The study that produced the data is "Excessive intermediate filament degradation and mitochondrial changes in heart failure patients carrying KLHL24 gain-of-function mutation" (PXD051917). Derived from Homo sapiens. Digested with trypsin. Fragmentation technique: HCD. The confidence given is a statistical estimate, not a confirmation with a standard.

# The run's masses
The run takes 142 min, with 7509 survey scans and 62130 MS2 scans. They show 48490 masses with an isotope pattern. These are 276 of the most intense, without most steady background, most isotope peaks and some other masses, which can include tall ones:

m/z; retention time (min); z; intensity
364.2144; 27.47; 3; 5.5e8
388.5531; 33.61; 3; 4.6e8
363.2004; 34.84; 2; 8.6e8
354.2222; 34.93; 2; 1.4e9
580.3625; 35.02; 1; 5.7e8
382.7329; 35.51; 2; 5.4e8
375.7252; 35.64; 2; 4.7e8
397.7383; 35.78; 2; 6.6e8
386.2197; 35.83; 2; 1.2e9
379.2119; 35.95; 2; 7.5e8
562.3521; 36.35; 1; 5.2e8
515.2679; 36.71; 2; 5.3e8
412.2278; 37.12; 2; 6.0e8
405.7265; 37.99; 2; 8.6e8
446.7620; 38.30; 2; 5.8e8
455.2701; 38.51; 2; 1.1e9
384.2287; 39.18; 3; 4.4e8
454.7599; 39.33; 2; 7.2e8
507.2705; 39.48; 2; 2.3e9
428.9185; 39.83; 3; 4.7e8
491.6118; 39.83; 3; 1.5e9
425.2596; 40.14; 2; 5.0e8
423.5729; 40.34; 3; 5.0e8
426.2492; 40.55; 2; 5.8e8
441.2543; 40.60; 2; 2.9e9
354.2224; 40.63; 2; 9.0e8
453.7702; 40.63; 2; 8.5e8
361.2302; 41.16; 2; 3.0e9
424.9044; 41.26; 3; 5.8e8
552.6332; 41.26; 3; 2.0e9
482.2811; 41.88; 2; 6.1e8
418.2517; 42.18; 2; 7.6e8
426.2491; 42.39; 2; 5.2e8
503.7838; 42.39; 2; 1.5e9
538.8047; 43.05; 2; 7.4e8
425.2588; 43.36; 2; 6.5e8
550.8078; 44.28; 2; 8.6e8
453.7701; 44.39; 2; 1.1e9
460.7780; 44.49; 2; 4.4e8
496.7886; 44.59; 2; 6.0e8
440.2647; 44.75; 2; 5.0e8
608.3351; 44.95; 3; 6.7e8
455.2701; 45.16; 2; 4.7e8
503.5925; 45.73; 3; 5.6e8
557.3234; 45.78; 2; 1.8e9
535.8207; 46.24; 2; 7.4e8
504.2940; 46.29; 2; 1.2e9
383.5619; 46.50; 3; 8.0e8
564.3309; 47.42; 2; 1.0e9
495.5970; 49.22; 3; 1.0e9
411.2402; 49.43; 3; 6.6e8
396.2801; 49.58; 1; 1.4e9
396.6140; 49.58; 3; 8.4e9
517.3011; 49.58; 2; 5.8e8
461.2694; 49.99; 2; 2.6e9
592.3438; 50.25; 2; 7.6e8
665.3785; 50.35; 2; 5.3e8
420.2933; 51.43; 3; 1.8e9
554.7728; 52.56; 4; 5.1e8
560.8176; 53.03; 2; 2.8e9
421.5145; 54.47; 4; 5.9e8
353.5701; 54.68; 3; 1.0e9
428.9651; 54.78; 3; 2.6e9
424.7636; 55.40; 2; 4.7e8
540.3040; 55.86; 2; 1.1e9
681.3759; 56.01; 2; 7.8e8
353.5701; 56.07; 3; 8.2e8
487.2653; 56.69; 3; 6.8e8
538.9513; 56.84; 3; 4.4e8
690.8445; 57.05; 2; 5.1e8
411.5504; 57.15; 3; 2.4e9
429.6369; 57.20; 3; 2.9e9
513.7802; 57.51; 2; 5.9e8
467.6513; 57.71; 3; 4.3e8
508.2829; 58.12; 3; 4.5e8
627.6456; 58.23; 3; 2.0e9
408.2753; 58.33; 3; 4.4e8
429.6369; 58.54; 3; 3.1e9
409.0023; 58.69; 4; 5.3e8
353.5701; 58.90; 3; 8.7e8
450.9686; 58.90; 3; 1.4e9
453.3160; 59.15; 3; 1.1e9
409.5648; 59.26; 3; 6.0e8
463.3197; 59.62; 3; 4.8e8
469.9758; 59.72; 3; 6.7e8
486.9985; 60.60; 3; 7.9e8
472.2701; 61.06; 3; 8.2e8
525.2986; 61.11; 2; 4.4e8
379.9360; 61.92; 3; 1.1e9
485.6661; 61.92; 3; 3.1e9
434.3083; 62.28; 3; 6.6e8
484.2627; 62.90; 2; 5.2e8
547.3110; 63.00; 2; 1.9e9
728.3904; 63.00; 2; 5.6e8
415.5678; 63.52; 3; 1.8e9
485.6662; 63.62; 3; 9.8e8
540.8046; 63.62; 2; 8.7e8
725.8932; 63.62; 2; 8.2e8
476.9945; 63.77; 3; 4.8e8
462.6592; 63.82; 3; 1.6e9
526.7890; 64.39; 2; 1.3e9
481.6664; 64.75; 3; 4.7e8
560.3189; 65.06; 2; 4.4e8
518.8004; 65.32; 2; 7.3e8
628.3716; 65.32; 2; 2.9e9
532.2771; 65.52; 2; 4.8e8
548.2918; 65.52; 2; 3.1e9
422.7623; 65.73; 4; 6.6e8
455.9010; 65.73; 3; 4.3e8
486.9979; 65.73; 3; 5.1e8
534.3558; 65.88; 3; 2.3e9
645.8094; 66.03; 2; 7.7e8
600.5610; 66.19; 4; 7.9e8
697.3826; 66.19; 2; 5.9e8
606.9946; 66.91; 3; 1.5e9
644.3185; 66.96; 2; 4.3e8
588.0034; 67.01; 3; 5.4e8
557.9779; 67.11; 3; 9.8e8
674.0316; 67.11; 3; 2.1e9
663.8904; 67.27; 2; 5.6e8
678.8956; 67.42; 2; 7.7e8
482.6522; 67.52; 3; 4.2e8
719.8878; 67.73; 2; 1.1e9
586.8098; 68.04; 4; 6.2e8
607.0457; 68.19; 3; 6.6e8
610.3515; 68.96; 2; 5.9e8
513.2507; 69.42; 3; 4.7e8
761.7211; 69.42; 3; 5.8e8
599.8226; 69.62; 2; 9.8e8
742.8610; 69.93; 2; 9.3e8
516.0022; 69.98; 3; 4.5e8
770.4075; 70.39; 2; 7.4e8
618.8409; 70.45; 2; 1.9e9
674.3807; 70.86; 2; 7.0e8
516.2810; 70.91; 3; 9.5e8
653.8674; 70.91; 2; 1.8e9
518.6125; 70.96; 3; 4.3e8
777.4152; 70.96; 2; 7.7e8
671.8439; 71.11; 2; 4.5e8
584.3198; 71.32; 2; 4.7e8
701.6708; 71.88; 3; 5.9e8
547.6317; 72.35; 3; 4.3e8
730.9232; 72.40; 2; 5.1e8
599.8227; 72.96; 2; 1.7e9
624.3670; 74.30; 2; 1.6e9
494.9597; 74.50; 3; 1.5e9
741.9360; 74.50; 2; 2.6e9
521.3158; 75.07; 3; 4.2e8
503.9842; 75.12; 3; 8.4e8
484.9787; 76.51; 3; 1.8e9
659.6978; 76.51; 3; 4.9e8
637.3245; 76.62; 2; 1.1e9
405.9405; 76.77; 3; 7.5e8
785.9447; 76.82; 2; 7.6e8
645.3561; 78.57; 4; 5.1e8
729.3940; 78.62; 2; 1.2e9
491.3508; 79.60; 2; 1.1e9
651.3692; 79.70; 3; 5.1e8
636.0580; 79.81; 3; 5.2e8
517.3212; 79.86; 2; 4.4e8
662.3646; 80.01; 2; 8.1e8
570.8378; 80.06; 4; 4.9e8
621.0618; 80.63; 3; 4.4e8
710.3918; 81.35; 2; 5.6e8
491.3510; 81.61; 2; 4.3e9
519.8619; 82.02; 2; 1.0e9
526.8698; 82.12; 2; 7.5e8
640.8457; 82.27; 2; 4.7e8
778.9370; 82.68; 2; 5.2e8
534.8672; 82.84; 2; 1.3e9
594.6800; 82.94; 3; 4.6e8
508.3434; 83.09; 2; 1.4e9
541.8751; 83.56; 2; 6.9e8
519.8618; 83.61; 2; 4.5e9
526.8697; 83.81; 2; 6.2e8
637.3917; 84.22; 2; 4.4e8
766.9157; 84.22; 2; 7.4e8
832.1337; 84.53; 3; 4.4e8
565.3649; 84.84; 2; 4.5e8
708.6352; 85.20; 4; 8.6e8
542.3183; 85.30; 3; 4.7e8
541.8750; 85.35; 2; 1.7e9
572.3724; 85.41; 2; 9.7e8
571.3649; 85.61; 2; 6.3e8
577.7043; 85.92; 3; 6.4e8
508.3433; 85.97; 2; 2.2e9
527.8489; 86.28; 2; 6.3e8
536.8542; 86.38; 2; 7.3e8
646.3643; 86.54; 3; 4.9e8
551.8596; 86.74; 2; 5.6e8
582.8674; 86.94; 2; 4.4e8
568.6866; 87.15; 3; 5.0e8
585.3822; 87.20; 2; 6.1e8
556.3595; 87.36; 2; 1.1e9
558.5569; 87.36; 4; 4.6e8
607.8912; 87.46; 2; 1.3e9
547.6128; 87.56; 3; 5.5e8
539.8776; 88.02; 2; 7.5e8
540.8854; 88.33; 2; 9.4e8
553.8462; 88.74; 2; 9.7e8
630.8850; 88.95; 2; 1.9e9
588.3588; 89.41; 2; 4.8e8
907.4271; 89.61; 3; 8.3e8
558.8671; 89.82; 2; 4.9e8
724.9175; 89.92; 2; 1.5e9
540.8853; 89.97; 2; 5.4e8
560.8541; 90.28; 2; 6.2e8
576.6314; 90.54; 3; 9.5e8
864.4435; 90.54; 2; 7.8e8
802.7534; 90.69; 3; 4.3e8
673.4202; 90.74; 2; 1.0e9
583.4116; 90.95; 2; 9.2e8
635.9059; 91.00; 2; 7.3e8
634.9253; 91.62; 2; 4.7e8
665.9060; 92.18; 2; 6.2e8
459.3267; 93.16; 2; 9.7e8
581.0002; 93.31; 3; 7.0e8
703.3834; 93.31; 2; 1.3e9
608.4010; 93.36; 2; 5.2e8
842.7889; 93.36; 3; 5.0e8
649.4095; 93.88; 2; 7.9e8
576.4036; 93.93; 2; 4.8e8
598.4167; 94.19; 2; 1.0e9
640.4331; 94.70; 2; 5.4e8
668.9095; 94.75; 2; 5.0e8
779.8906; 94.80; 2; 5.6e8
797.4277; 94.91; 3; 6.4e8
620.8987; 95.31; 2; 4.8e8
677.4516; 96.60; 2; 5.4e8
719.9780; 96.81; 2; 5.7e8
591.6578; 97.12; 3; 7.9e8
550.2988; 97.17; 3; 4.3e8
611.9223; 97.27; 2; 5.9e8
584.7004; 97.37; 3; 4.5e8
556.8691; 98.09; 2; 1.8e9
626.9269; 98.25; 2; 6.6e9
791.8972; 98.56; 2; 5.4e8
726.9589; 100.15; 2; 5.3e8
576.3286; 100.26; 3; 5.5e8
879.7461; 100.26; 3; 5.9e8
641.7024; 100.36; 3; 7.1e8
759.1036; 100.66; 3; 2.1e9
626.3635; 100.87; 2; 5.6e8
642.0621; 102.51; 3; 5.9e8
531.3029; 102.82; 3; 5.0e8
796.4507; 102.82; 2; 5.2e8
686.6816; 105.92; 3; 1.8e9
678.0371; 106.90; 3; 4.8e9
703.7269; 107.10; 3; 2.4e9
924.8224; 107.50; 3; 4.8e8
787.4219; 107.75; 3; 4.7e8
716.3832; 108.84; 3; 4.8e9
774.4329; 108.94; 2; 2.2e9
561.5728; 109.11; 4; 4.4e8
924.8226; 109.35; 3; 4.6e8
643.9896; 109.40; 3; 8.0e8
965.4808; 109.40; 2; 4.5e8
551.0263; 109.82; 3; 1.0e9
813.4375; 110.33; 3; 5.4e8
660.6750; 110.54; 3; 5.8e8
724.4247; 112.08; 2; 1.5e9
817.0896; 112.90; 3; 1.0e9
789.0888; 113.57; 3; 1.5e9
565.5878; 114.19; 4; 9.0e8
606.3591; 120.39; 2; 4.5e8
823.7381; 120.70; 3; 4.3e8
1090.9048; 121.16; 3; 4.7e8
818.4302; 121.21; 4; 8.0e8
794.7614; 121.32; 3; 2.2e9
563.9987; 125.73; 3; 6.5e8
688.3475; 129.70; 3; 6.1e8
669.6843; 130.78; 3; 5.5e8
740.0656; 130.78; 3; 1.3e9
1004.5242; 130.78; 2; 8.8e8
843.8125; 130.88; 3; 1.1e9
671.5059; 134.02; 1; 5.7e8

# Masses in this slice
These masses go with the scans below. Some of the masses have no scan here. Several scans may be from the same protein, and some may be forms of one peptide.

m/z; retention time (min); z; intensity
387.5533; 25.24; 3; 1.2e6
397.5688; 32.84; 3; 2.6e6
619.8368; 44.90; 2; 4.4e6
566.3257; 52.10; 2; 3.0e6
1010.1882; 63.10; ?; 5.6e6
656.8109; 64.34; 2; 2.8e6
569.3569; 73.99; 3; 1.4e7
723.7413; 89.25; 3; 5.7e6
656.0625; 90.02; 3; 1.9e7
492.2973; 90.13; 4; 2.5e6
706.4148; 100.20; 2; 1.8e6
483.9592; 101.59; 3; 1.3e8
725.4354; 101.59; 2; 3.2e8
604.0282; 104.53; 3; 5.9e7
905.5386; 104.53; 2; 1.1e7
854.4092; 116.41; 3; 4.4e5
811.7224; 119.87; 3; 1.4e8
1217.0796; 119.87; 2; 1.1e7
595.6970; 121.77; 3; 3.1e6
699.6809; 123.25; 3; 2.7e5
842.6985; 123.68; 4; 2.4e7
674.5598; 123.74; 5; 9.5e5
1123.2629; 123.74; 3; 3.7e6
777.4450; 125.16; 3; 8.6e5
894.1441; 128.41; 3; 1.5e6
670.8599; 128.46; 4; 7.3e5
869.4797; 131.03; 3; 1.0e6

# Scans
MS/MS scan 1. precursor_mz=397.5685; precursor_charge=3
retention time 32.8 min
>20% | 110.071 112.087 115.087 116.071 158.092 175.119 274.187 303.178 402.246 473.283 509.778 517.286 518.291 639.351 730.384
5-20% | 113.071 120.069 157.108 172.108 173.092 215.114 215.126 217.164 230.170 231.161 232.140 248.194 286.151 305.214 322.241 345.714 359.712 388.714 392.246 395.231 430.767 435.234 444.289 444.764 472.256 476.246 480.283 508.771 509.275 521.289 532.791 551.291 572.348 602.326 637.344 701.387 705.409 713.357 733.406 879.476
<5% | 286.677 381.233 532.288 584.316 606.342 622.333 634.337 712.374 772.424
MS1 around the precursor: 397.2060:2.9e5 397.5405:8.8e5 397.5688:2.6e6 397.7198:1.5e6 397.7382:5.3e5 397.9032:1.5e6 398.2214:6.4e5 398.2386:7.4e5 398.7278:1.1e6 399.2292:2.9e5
Top candidate: [TMTpro]-RQEAVAGR (confidence 0.99)
From: TNF receptor-associated factor 2 (TRAF2, Q12933)
Ion assignments: immonium R-NH3 at 112.087, y1-H2O at 157.108, y1-NH3 at 158.092, y1 at 175.119, y2-NH3 at 215.114, b1²⁺ at 231.161, y2 at 232.140, y3-NH3 at 286.151, b2-NH3²⁺ at 286.677, y3 at 303.178, cleaved tag at 305.214, b3²⁺ at 359.712, b4²⁺ at 395.231, y4 at 402.246, b5²⁺ at 444.764, y5 at 473.283, b6²⁺ at 480.283, b2-NH3 at 572.348, y6-H2O at 584.316, y6 at 602.326, b3-NH3 at 701.387, y7-H2O at 712.374, y7-NH3 at 713.357, y7 at 730.384, b4-NH3 at 772.424

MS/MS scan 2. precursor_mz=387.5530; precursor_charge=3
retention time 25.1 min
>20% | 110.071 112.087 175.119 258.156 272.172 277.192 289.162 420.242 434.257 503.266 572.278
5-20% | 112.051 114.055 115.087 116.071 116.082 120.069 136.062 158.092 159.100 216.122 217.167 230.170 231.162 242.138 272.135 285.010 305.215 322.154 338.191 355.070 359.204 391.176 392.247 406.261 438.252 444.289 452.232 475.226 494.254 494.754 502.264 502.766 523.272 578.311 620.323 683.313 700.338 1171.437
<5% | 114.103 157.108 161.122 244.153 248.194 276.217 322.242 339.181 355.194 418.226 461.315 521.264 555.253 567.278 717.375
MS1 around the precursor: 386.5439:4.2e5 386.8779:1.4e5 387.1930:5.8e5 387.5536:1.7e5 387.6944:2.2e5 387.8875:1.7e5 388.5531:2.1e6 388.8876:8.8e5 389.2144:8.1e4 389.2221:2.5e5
Top candidate: [TMTpro]-RQPGENR (confidence 0.99)
From: Vacuolar protein sorting-associated protein 33A (VPS33A, Q96AX1)
Ion assignments: immonium R-NH3 at 112.087, y1-H2O at 157.108, y1-NH3 at 158.092, y1 at 175.119, b1²⁺ at 231.162, y2-NH3 at 272.135, y2 at 289.162, cleaved tag at 305.215, b1 at 461.315, y4 at 475.226, y5-NH3 at 555.253, y5 at 572.278, y6-NH3 at 683.313, y6 at 700.338

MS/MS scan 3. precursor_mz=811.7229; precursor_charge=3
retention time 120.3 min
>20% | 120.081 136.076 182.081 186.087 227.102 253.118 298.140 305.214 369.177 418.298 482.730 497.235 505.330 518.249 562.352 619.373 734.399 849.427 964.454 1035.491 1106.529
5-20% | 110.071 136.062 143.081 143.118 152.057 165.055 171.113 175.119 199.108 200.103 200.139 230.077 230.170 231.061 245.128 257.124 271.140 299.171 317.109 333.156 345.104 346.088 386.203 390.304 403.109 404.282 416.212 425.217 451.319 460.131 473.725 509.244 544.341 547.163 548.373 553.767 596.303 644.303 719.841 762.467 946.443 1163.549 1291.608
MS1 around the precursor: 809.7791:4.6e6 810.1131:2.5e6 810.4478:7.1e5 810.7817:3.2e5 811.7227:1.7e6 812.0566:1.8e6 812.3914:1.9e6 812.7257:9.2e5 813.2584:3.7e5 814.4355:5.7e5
Top candidate: [TMTpro]-LSGGDDDAAGQFFPEAAQVAY (confidence 0.99)
From: Annexin A6 (ANXA6, P08133)
Ion assignments: immonium F at 120.081, immonium Y at 136.076, int AA at 143.081, int VA-CO at 143.118, int VA at 171.113, y1 at 182.081, int GQ at 186.087, int PE-CO at 199.108, int AQ at 200.103, int PE at 227.102, int GGD at 230.077, int DD at 231.061, int FP at 245.128, y2 at 253.118, int AGQ at 257.124, int AAQ at 271.140, int PEA at 298.140, int AQV at 299.171, cleaved tag at 305.214, int SGGD at 317.109, int GQF at 333.156, int GGDD at 345.104, int DDD at 346.088, int PEAA at 369.177, a1 at 390.304, int GDDD at 403.109, b1 at 418.298, int PEAAQ at 497.235, b2 at 505.330, b3-H2O at 544.341, b3 at 562.352, int PEAAQV at 596.303, b4 at 619.373, b5 at 734.399, b6 at 849.427, b7-H2O at 946.443, b7 at 964.454, b8 at 1035.491, b9 at 1106.529, b10 at 1163.549, b11 at 1291.608

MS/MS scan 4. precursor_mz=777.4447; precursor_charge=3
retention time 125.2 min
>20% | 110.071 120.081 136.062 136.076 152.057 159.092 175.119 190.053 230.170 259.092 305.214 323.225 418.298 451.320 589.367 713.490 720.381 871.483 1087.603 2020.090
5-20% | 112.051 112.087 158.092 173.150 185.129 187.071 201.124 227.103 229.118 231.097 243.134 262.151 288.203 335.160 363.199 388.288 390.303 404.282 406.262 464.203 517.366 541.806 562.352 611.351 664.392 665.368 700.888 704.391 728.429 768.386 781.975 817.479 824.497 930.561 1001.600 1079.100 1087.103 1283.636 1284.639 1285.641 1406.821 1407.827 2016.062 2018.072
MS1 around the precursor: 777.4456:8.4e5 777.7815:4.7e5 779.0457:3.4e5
Top candidate: [TMTpro]-GFGSDK[TMTpro]EAILDIITSR (confidence 0.99)
From: Annexin A6 (ANXA6, P08133)
Ion assignments: immonium R-NH3 at 112.087, immonium F at 120.081, y1-NH3 at 158.092, y1 at 175.119, y2 at 262.151, cleaved tag at 305.214, y3 at 363.199, y5 at 589.367, b7²⁺ at 665.368, b8²⁺ at 700.888, y6 at 704.391, b5 at 768.386, y11²⁺ at 781.975, y7 at 817.479, b11²⁺ at 871.483, y8 at 930.561, y9 at 1001.600

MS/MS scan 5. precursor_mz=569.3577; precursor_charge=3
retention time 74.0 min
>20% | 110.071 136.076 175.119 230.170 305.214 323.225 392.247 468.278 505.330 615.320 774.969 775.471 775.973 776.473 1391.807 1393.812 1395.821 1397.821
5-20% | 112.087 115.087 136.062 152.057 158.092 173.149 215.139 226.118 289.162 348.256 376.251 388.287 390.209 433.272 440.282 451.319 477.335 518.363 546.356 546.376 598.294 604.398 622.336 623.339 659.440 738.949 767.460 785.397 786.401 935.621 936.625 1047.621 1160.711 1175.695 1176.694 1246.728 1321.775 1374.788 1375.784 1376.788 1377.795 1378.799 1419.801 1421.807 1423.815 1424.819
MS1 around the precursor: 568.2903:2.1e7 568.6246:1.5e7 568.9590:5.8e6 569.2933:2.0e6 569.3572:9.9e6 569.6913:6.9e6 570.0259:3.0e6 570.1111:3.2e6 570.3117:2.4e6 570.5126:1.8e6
Top candidate: [TMTpro]-AGLLK[TMTpro]PQTGGR (confidence 0.99)
From: Vacuolar protein sorting-associated protein 33A (VPS33A, Q96AX1)
Ion assignments: immonium R-NH3 at 112.087, y1-NH3 at 158.092, y1 at 175.119, y3 at 289.162, cleaved tag at 305.214, a1 at 348.256, b1 at 376.251, y4 at 390.209, b2 at 433.272, a3 at 518.363, b3 at 546.356, b5²⁺ at 546.376, y6-NH3 at 598.294, y6 at 615.320, b4 at 659.440, y7 at 1047.621, y8 at 1160.711

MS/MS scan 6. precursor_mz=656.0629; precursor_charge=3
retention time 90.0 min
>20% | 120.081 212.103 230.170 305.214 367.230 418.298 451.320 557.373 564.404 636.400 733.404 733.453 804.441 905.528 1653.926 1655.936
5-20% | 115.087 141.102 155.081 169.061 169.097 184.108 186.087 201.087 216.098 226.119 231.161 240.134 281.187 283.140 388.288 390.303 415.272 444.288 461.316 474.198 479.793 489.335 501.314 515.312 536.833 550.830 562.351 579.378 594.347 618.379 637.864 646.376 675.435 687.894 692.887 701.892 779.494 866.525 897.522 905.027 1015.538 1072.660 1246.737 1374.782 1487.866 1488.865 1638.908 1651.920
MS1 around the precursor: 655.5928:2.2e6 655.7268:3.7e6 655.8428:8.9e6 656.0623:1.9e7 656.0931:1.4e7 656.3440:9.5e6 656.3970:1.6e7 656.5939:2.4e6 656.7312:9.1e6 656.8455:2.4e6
Top candidate: [TMTpro]-RIPWTAASSQLK[TMTpro] (confidence 0.99)
From: SRA stem-loop-interacting RNA-binding protein, mitochondrial (SLIRP, Q9GZT3)
Ion assignments: b1²⁺ at 231.161, cleaved tag at 305.214, y1 at 451.320, b1 at 461.316, b5²⁺ at 479.793, b6²⁺ at 515.312, b7²⁺ at 550.830, b2-NH3 at 557.373, y2 at 564.404, b8²⁺ at 594.347, b9²⁺ at 637.864, y3-NH3 at 675.435, y10-H2O²⁺ at 687.894, b10-H2O²⁺ at 692.887, b10²⁺ at 701.892, y4 at 779.494, y5 at 866.525, y10-H2O at 1374.782, y11-H2O at 1487.866, y11-H2O isotope at 1488.865
Probable second peptide in the scan: [TMTpro]-LAEDAPNFDGPAAEGQPGQK[TMTpro] (4+), giving b2 at 489.335, y2 at 579.378, b3 at 618.379, y3 at 636.400, b4 at 733.404, y4 at 733.453, b5 at 804.441, b7 at 1015.538

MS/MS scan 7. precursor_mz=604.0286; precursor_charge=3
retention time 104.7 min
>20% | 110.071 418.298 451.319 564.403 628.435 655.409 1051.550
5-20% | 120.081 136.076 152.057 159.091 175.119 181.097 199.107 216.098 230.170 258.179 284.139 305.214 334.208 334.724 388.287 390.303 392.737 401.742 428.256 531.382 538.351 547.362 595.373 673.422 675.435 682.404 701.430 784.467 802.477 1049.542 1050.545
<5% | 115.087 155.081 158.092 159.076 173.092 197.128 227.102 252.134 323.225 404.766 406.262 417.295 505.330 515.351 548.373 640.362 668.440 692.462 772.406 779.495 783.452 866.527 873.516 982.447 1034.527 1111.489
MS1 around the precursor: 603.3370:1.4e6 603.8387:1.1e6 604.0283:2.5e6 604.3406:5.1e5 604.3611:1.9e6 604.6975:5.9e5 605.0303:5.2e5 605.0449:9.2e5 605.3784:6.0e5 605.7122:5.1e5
Compared with scan 6, the neutral mass is about 156.10 Da lighter. Shared peaks include scan 6's y1, y2, y4 and y5.
Top candidate: [TMTpro]-IPWTAASSQLK[TMTpro] (confidence 0.99)
From: SRA stem-loop-interacting RNA-binding protein, mitochondrial (SLIRP, Q9GZT3)
Ion assignments: immonium W at 159.091, cleaved tag at 305.214, a1 at 390.303, b1 at 418.298, y1 at 451.319, b2 at 515.351, y2 at 564.403, y3-NH3 at 675.435, y3 at 692.462, b3 at 701.430, y4 at 779.495, b4-H2O at 784.467, b4 at 802.477, y5 at 866.527, b5 at 873.516

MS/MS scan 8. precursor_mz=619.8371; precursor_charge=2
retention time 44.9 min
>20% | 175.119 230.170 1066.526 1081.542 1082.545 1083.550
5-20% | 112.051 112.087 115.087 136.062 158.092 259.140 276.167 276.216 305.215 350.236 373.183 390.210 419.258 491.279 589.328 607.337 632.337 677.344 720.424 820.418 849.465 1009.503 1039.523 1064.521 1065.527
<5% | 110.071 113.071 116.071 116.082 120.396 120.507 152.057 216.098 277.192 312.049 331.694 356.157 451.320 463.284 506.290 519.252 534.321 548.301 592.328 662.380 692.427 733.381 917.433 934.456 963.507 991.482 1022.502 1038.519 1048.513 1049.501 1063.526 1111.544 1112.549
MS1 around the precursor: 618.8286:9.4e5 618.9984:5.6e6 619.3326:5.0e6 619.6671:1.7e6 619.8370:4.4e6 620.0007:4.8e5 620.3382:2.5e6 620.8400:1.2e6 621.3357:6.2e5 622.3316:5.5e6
Top candidate: [TMTpro]-NSTIENTR (confidence 0.99)
From: Mothers against decapentaplegic homolog 1 (SMAD1, Q15797) (or a close relative)
Ion assignments: immonium R-NH3 at 112.087, y1-NH3 at 158.092, y1 at 175.119, y2-NH3 at 259.140, y2 at 276.167, cleaved tag at 305.215, y3-NH3 at 373.183, y3 at 390.210, b1 at 419.258, b2 at 506.290, y4 at 519.252, b3-H2O at 589.328, b3 at 607.337, y5 at 632.337, a4 at 692.427, b4 at 720.424, y6 at 733.381, y7 at 820.418, b5 at 849.465, b6 at 963.507

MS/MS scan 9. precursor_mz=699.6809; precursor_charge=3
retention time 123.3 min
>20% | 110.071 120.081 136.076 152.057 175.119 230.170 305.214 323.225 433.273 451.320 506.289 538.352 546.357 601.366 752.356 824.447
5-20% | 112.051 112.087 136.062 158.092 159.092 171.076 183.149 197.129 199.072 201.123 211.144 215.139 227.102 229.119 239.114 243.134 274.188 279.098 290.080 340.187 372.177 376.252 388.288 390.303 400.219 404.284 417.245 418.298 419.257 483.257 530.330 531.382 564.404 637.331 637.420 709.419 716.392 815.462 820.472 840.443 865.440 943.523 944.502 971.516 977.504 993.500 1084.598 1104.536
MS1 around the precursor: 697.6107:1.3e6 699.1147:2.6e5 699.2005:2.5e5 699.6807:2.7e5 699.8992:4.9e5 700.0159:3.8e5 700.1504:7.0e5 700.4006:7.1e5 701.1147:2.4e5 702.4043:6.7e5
Top candidate: [TMTpro]-NSMDIQC[Carbamidomethyl]EVDALLER (confidence 0.99)
From: Kinesin-like protein KIF23 (KIF23, Q02241)
Ion assignments: immonium R-NH3 at 112.087, y1-NH3 at 158.092, y1 at 175.119, cleaved tag at 305.214, y3-NH3 at 400.219, y3 at 417.245, b1 at 419.257, b2 at 506.289, y4 at 530.330, y5 at 601.366, b3 at 637.331, y6 at 716.392, b4 at 752.356, y7 at 815.462, b5 at 865.440, y8 at 944.502, b6 at 993.500, y9 at 1104.536

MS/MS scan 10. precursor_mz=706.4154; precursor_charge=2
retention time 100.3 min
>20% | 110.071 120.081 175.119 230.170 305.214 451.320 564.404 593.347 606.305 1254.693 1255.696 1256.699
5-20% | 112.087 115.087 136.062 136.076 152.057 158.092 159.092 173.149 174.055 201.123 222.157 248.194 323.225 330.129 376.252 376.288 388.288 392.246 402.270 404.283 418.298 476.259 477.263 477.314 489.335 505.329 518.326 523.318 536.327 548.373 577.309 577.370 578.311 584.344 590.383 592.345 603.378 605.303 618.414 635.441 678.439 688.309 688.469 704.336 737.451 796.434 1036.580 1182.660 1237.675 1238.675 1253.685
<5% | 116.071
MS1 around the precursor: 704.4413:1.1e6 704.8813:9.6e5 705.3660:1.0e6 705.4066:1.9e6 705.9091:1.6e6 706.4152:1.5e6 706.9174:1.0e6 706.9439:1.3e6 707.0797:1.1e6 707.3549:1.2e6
Top candidate: [TMTpro]-AITFLQSATR (confidence 0.90)
From: Replication factor C subunit 4 (RFC4, P35249)
Ion assignments: immonium R-NH3 at 112.087, immonium F at 120.081, y1-NH3 at 158.092, y1 at 175.119, cleaved tag at 305.214, b1 at 376.252, b2 at 489.335, b3 at 590.383, b4 at 737.451, y9 at 1036.580

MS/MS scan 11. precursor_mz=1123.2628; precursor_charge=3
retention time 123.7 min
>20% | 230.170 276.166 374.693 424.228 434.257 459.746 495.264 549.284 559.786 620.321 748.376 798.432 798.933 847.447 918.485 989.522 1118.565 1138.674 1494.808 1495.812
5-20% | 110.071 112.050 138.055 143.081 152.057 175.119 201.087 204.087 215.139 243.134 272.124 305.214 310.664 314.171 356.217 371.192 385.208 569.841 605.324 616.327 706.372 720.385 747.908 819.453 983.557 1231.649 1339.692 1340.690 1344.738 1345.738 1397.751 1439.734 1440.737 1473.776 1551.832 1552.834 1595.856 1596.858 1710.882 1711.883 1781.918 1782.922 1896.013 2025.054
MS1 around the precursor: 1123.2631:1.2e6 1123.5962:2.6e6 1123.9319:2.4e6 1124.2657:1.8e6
Top candidate: [TMTpro]-EDAQVAAEILEIADTPSGDK[TMTpro]TSLETR (confidence 0.99)
From: Annexin A6 (ANXA6, P08133)
Ion assignments: int AA at 143.081, y1 at 175.119, int AE at 201.087, int EI-CO at 215.139, int EI at 243.134, int AAE at 272.124, y2 at 276.166, cleaved tag at 305.214, int AEI at 314.171, int EIL at 356.217, int VAAE at 371.192, int AAEI at 385.208, b1 at 434.257, b2 at 549.284, y7²⁺ at 569.841, y5 at 605.324, b3 at 620.321, y6 at 706.372, a4 at 720.385, y11²⁺ at 747.908, b4 at 748.376, y12²⁺ at 798.432, y12²⁺ isotope at 798.933, a5 at 819.453, b5 at 847.447, b6 at 918.485, b7 at 989.522, b8 at 1118.565, y7 at 1138.674, b9 at 1231.649, b10 at 1344.738, b10 isotope at 1345.738, y10 at 1397.751, b11 at 1473.776, y11 at 1494.808, y11 isotope at 1495.812, y12 at 1595.856, y12 isotope at 1596.858, y13 at 1710.882, y13 isotope at 1711.883, y14 at 1781.918, y14 isotope at 1782.922

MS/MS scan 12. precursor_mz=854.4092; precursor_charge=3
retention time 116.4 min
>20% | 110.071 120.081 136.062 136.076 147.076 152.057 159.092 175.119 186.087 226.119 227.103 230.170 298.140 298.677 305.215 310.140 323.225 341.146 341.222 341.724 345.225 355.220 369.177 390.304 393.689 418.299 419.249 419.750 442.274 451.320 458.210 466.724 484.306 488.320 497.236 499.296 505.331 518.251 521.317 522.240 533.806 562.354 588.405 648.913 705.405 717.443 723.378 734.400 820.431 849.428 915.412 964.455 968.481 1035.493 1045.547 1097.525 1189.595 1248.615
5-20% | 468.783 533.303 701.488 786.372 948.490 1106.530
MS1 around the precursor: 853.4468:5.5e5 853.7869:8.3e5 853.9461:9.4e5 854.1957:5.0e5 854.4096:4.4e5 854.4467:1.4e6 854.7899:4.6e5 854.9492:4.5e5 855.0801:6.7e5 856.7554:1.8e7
Relative to scan 3, the neutral mass is about 128.06 Da heavier. The peaks in common include scan 3's b1, b2, b3, b5, b6, b7, b8 and b9. Moved by the same mass: scan 3's y1 to 310.140 (y2 here).
Top candidate: [TMTpro]-LSGGDDDAAGQFFPEAAQVAYQ (confidence 0.90)
From: Annexin A6 (ANXA6, P08133)
Ion assignments: immonium F at 120.081, immonium Y at 136.076, y1 at 147.076, int PEA at 298.140, cleaved tag at 305.215, y2 at 310.140, int PEAA at 369.177, a1 at 390.304, b1 at 418.299, int PEAAQ at 497.236, b2 at 505.331, b3 at 562.354, b5 at 734.400, b6 at 849.428, b7 at 964.455, b8 at 1035.493, b9 at 1106.530

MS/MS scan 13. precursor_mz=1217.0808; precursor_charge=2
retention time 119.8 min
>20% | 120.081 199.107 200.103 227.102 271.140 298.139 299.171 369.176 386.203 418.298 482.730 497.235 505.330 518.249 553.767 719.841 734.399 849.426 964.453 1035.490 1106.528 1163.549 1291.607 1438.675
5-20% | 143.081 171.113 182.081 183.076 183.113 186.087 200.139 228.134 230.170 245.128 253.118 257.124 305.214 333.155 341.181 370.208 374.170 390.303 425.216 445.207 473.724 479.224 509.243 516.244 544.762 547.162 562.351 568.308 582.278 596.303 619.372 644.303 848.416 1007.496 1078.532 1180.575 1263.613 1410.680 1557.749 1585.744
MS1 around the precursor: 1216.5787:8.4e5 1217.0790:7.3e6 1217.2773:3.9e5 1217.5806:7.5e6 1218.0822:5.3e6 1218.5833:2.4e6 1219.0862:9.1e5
The same neutral mass as scan 3, in a different charge state. Recurring here: that scan's b6, b7, b8, b9, b10, b11, y1 and y2.
Top candidate: [TMTpro]-LSGGDDDAAGQFFPEAAQVAY (confidence 0.99)
From: Annexin A6 (ANXA6, P08133)
Ion assignments: immonium F at 120.081, y1 at 182.081, int AAG at 200.103, y2 at 253.118, int AGQ at 257.124, int AAQ at 271.140, int PEA at 298.139, int AQV at 299.171, cleaved tag at 305.214, int GQF at 333.155, int PEAA at 369.176, int AAQV at 370.208, int FPE at 374.170, a1 at 390.303, b1 at 418.298, int FPEA at 445.207, int PEAAQ at 497.235, b2 at 505.330, b3 at 562.351, int PEAAQV at 596.303, b4 at 619.372, b5 at 734.399, y8 at 848.416, b6 at 849.426, b7 at 964.453, a8 at 1007.496, b8 at 1035.490, a9 at 1078.532, b9 at 1106.528, b10 at 1163.549, a11 at 1263.613, b11 at 1291.607, a12 at 1410.680, b12 at 1438.675, a13 at 1557.749, b13 at 1585.744

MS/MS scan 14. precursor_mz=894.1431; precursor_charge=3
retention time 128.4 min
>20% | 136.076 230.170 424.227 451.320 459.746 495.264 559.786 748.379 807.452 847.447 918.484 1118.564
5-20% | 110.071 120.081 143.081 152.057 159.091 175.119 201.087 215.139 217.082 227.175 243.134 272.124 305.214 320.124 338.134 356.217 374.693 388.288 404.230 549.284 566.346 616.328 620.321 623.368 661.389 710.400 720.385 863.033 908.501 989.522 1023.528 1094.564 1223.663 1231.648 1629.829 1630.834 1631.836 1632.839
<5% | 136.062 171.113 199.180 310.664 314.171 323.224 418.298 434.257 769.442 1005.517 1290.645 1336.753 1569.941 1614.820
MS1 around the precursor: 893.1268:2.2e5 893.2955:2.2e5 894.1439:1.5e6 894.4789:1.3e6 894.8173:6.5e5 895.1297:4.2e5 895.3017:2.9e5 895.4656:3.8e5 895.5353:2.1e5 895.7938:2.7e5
Compared with scan 11, the neutral mass is about 687.36 Da lighter. Recurring here: that scan's b2, b3, b4, b5, b6, b7, b8 and b9. Shifted by that mass, divided by the ion's charge: that scan's y7 to 451.320 (y1 here), y10 to 710.400 (y4 here), y11 to 807.452 (y5 here), y11²⁺ to 404.230 (y5²⁺ here), y12 to 908.501 (y6 here).
Top candidate: [TMTpro]-EDAQVAAEILEIADTPSGDK[TMTpro] (confidence 0.99)
From: Annexin A6 (ANXA6, P08133)
Ion assignments: int AAE at 272.124, cleaved tag at 305.214, int AEI at 314.171, int EIL at 356.217, y5²⁺ at 404.230, b1 at 434.257, y1 at 451.320, b2 at 549.284, y2 at 566.346, b3 at 620.321, y3 at 623.368, y4 at 710.400, a4 at 720.385, b4 at 748.379, y5 at 807.452, b5 at 847.447, y6 at 908.501, b6 at 918.484, b7 at 989.522, y7-H2O at 1005.517, y7 at 1023.528, y8 at 1094.564, b8 at 1118.564, b9 at 1231.648

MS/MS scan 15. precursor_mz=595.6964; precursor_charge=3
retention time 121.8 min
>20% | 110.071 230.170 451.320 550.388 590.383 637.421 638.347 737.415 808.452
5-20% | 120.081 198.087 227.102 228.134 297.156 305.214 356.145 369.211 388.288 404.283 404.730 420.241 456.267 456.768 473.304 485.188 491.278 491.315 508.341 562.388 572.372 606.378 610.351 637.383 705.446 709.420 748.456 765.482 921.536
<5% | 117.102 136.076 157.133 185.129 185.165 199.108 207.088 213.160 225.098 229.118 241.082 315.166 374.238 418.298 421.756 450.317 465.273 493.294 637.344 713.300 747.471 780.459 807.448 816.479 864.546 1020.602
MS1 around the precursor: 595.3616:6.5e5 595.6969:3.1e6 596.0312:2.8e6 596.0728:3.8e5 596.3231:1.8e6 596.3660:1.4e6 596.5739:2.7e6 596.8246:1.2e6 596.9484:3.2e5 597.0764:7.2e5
Top candidate: [TMTpro]-DAFVAIVQSVK[TMTpro] (confidence 0.99)
From: Annexin A6 (ANXA6, P08133)
Ion assignments: immonium F at 120.081, int AI-CO at 157.133, int AI at 185.129, int IV-CO at 185.165, int IV at 213.160, int VQ at 228.134, int VQS-H2O at 297.156, cleaved tag at 305.214, int VQS at 315.166, y4-H2O²⁺ at 374.238, b1 at 420.241, y1 at 451.320, b2 at 491.278, y2 at 550.388, a3 at 610.351, y3 at 637.421, b3 at 638.347, a4 at 709.420, b4 at 737.415, y4-H2O at 747.471, y4-NH3 at 748.456, y4 at 765.482, a5 at 780.459, b5 at 808.452, y5 at 864.546, b6 at 921.536, b7 at 1020.602

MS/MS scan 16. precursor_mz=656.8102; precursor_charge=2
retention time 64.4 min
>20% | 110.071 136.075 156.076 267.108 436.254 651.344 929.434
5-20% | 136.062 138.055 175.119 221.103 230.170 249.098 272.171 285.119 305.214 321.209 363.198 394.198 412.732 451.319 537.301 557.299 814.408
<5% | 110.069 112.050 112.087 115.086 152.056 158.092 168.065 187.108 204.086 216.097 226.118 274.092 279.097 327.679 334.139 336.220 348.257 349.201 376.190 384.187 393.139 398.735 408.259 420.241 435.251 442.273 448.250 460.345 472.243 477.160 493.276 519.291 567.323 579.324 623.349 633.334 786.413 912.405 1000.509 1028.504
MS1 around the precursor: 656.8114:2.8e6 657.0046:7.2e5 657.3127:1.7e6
Top candidate: [TMTpro]-MTNYDVEH (confidence 0.99)
From: Annexin A6 (ANXA6, P08133)
Ion assignments: immonium H at 110.071, immonium Y at 136.075, y1 at 156.076, int TN at 216.097, y2-H2O at 267.108, int YD at 279.097, y2 at 285.119, cleaved tag at 305.214, y3 at 384.187, int NYD at 393.139, a1 at 408.259, b1 at 436.254, b2-H2O at 519.291, b2 at 537.301, a3 at 623.349, b3-H2O at 633.334, b3 at 651.344, a4 at 786.413, b4 at 814.408, b5-NH3 at 912.405, b5 at 929.434, a6 at 1000.509, b6 at 1028.504

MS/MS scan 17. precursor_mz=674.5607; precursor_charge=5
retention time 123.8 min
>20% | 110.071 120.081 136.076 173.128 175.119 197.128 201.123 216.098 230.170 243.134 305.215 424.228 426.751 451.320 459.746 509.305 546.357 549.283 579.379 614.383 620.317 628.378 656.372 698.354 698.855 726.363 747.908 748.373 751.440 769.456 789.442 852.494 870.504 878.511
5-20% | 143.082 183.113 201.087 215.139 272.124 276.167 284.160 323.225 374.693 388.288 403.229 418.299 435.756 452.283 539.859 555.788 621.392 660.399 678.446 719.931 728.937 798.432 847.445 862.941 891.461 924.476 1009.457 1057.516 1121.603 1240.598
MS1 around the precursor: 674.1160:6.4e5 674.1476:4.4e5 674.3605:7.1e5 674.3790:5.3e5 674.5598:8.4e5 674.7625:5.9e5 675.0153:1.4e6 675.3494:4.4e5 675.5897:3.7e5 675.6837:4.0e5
Top candidate: [TMTpro]-EDAQVAAEILEIADTPSGDK[TMTpro]TSLETR as its M+1 isotope (confidence 0.90)
From: Annexin A6 (ANXA6, P08133)
Ion assignments: y1 at 175.119, y2 at 276.167, cleaved tag at 305.215, b2 at 549.283, b3 at 620.317, y11²⁺ at 747.908, b4 at 748.373, y12²⁺ at 798.432, b5 at 847.445, y14²⁺ at 891.461

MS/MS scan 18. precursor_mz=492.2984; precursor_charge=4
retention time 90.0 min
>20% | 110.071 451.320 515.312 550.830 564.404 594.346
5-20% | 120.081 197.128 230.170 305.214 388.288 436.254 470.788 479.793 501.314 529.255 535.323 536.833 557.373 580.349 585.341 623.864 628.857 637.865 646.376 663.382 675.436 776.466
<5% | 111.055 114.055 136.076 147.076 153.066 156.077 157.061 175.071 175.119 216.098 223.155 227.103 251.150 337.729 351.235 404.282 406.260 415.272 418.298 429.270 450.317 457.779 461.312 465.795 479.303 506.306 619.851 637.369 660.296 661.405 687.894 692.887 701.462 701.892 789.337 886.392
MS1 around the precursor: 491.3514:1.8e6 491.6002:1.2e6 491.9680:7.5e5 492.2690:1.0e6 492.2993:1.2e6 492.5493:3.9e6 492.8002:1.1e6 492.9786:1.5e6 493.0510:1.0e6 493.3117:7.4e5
The same neutral mass as scan 6, at another charge and at about the same time. Recurring here: scan 6's b5²⁺, b6²⁺, b7²⁺, b8²⁺, b9²⁺, b10²⁺, y1 and y2.
Top candidate: [TMTpro]-RIPWTAASSQLK[TMTpro] (confidence 0.99)
From: SRA stem-loop-interacting RNA-binding protein, mitochondrial (SLIRP, Q9GZT3)
Ion assignments: int SS-CO at 147.076, int SS-H2O at 157.061, int SS at 175.071, int SQ at 216.098, cleaved tag at 305.214, b4²⁺ at 429.270, y1 at 451.320, b1 at 461.312, b5-H2O²⁺ at 470.788, b5²⁺ at 479.793, b6-H2O²⁺ at 506.306, b6²⁺ at 515.312, b7²⁺ at 550.830, b2-NH3 at 557.373, y2 at 564.404, b8-H2O²⁺ at 585.341, b8²⁺ at 594.346, b9-H2O²⁺ at 628.857, b9²⁺ at 637.865, y3-NH3 at 675.436, y10-H2O²⁺ at 687.894, b10-H2O²⁺ at 692.887, b10²⁺ at 701.892

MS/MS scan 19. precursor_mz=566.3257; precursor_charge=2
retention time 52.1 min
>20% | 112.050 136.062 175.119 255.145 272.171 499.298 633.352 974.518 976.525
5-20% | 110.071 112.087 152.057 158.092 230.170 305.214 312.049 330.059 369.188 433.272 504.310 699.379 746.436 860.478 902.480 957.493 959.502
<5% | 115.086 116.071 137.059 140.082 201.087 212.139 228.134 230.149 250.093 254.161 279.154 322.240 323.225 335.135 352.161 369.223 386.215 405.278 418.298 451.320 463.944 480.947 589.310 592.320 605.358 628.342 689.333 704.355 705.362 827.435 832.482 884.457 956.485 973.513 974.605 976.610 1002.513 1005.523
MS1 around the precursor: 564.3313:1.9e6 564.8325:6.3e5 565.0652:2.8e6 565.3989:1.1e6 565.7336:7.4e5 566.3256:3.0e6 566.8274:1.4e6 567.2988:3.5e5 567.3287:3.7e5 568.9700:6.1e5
Top candidate: [TMTpro]-QAELNPR (confidence 0.99)
From: Cardiotrophin-1 (CTF1, Q16619)
Ion assignments: immonium R-NH3 at 112.087, y1-NH3 at 158.092, y1 at 175.119, y2-H2O at 254.161, y2-NH3 at 255.145, y2 at 272.171, cleaved tag at 305.214, y3-NH3 at 369.188, y3 at 386.215, a1 at 405.278, b1 at 433.272, y4 at 499.298, b2 at 504.310, a3 at 605.358, y5 at 628.342, b3 at 633.352, y6 at 699.379, b4 at 746.436, a5 at 832.482, b5 at 860.478

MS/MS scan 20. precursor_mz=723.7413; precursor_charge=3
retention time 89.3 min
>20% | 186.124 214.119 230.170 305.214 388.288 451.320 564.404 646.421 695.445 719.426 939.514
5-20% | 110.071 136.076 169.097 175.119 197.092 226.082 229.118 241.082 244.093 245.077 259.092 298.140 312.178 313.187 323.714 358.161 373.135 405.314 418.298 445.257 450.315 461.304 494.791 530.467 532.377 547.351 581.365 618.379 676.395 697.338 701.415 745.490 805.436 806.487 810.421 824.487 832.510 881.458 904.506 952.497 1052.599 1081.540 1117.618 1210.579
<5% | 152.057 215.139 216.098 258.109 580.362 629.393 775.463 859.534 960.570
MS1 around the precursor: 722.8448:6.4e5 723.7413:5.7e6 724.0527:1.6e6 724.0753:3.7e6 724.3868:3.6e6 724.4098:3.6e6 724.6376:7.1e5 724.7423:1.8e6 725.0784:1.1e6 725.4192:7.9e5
Top candidate: VNVK[TMTpro]NEEIDEMIK[TMTpro] (confidence 0.99)
From: Myosin regulatory light chain 2, ventricular/cardiac muscle isoform (MYL2, P10916)
Ion assignments: a2 at 186.124, b2-NH3 at 197.092, b2 at 214.119, cleaved tag at 305.214, b3 at 313.187, int EID at 358.161, int NEE at 373.135, y1 at 451.320, b6²⁺ at 494.791, y2 at 564.404, int NVK[TMTpro] at 646.421, int K[TMTpro]NE at 676.395, y3 at 695.445, b4 at 745.490, int VK[TMTpro]NE at 775.463, int K[TMTpro]NEE at 805.436, y4 at 824.487, b5 at 859.534, y5 at 939.514, y6 at 1052.599, b7 at 1117.618

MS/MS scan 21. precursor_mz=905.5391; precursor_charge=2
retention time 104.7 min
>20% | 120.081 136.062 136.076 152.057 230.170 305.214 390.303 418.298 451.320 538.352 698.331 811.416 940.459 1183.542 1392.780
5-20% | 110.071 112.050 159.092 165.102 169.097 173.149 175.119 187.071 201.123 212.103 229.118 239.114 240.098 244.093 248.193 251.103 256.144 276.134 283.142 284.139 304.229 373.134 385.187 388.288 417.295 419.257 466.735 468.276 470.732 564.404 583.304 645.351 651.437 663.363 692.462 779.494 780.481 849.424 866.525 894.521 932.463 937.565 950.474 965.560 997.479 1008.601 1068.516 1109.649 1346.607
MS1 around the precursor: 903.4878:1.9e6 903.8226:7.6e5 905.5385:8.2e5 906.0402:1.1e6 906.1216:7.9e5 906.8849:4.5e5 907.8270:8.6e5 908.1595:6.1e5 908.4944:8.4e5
The same neutral mass as scan 7, in a different charge state and at about the same time. Shared peaks include that scan's b1, y1, y2, y3, y4 and y5.
Top candidate: [TMTpro]-IPWTAASSQLK[TMTpro] (confidence 0.99)
From: SRA stem-loop-interacting RNA-binding protein, mitochondrial (SLIRP, Q9GZT3)
Ion assignments: immonium W at 159.092, cleaved tag at 305.214, int PWT at 385.187, a1 at 390.303, b1 at 418.298, y1 at 451.320, y2 at 564.404, y3 at 692.462, y4 at 779.494, y5 at 866.525, y6 at 937.565, y7 at 1008.601, y8 at 1109.649, y10 at 1392.780

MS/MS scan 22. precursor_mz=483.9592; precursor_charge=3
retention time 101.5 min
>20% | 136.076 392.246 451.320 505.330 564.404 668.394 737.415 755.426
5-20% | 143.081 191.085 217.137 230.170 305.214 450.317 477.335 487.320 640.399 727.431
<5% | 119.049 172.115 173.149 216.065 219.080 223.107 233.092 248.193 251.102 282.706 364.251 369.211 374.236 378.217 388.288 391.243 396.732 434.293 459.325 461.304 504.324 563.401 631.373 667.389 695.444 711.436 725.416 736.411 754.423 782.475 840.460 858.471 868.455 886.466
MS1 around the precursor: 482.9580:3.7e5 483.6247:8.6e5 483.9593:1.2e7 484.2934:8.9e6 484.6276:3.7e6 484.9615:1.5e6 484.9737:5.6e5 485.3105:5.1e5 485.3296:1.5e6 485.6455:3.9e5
Top candidate: [TMTpro]-SLYSMIK[TMTpro] (confidence 0.99)
From: Annexin A6 (ANXA6, P08133) (or a close relative)
Ion assignments: immonium Y at 136.076, int SM-CO at 191.085, int SM at 219.080, int YS-CO at 223.107, int YS-H2O at 233.092, int YS at 251.102, y2²⁺ at 282.706, cleaved tag at 305.214, a1 at 364.251, b1 at 392.246, y1-NH3 at 434.293, y1 at 451.320, a2 at 477.335, b2-H2O at 487.320, b2 at 505.330, y2 at 564.404, a3 at 640.399, b3 at 668.394, y3 at 695.444, a4 at 727.431, b4-H2O at 737.415, b4 at 755.426, y4 at 782.475, a5 at 858.471, b5-H2O at 868.455, b5 at 886.466

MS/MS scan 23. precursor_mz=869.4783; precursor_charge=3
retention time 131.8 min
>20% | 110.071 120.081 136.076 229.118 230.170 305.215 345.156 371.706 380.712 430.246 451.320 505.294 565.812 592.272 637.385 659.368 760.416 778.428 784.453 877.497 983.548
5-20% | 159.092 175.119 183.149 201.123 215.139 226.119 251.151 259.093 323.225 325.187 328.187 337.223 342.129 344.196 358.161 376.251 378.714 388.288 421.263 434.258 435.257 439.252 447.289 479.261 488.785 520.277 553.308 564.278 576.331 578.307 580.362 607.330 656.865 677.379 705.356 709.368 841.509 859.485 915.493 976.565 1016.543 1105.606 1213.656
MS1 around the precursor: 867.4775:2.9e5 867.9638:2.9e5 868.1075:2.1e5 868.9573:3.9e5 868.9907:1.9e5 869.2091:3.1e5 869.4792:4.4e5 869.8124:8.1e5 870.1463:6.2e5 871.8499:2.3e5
Top candidate: [TMTpro]-EAPGPINFTVFLTMFGEK[TMTpro] (confidence 0.99)
From: Myosin regulatory light chain 2, ventricular/cardiac muscle isoform (MYL2, P10916) (or a close relative)
Ion assignments: immonium F at 120.081, int APG at 226.119, cleaved tag at 305.215, int PIN at 325.187, b1 at 434.258, y1 at 451.320, int PGPIN at 479.261, b2 at 505.294, y2 at 580.362, y3 at 637.385, b4 at 659.368, y4 at 784.453, y5 at 915.493, b7 at 983.548, y6 at 1016.543, b9-H2O at 1213.656

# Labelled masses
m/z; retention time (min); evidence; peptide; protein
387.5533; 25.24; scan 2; [TMTpro]-RQPGENR; VPS33A
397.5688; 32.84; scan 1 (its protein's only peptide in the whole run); [TMTpro]-RQEAVAGR; TRAF2 (rests on one peptide)
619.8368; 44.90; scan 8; [TMTpro]-NSTIENTR; SMAD1 (or a close relative)
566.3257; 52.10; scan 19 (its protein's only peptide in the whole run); [TMTpro]-QAELNPR; CTF1 (rests on one peptide)
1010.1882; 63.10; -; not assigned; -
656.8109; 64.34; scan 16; [TMTpro]-MTNYDVEH; ANXA6
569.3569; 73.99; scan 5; [TMTpro]-AGLLK[TMTpro]PQTGGR; VPS33A
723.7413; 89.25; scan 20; VNVK[TMTpro]NEEIDEMIK[TMTpro]; MYL2
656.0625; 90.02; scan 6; [TMTpro]-RIPWTAASSQLK[TMTpro]; SLIRP
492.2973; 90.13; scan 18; [TMTpro]-RIPWTAASSQLK[TMTpro]; SLIRP
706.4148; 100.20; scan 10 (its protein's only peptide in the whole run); [TMTpro]-AITFLQSATR; RFC4 (rests on one peptide)
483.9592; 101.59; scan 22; [TMTpro]-SLYSMIK[TMTpro]; ANXA6 (or a close relative)
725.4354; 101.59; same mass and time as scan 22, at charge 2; [TMTpro]-SLYSMIK[TMTpro]; ANXA6 (or a close relative)
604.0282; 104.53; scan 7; [TMTpro]-IPWTAASSQLK[TMTpro]; SLIRP
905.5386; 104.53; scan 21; [TMTpro]-IPWTAASSQLK[TMTpro]; SLIRP
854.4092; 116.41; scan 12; [TMTpro]-LSGGDDDAAGQFFPEAAQVAYQ; ANXA6
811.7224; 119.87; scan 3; [TMTpro]-LSGGDDDAAGQFFPEAAQVAY; ANXA6
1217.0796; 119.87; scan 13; [TMTpro]-LSGGDDDAAGQFFPEAAQVAY; ANXA6
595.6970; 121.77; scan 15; [TMTpro]-DAFVAIVQSVK[TMTpro]; ANXA6
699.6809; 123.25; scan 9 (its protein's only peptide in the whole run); [TMTpro]-NSMDIQC[Carbamidomethyl]EVDALLER; KIF23 (rests on one peptide)
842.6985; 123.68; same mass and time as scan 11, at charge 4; [TMTpro]-EDAQVAAEILEIADTPSGDK[TMTpro]TSLETR; ANXA6
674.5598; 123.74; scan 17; [TMTpro]-EDAQVAAEILEIADTPSGDK[TMTpro]TSLETR as its M+1 isotope; ANXA6
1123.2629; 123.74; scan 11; [TMTpro]-EDAQVAAEILEIADTPSGDK[TMTpro]TSLETR; ANXA6
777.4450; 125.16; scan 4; [TMTpro]-GFGSDK[TMTpro]EAILDIITSR; ANXA6
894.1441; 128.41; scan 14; [TMTpro]-EDAQVAAEILEIADTPSGDK[TMTpro]; ANXA6
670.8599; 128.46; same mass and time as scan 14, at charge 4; [TMTpro]-EDAQVAAEILEIADTPSGDK[TMTpro]; ANXA6
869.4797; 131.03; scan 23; [TMTpro]-EAPGPINFTVFLTMFGEK[TMTpro]; MYL2 (or a close relative)

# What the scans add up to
- Scans 2 and 5: 2 peptides of Vacuolar protein sorting-associated protein 33A (VPS33A, Q96AX1). These scans cover residues 450-460 and 537-543 of its 596 residues.
- Scans 3, 4, 11, 12, 13, 14, 15, 16, 17 and 22: 8 peptides of Annexin A6 (ANXA6, P08133). These scans cover residues 35-50, 300-306, 320-341, 521-546, 569-576 and 588-598 of its 673 residues. 1 of the peptides could also come from a close relative.
- Scans 6, 7, 18 and 21: 2 peptides of SRA stem-loop-interacting RNA-binding protein, mitochondrial (SLIRP, Q9GZT3). These scans cover residues 25-36 of its 109 residues.
- Scans 20 and 23: 2 peptides of Myosin regulatory light chain 2, ventricular/cardiac muscle isoform (MYL2, P10916). These scans cover residues 59-89 of its 166 residues. 1 of the peptides could also come from a close relative.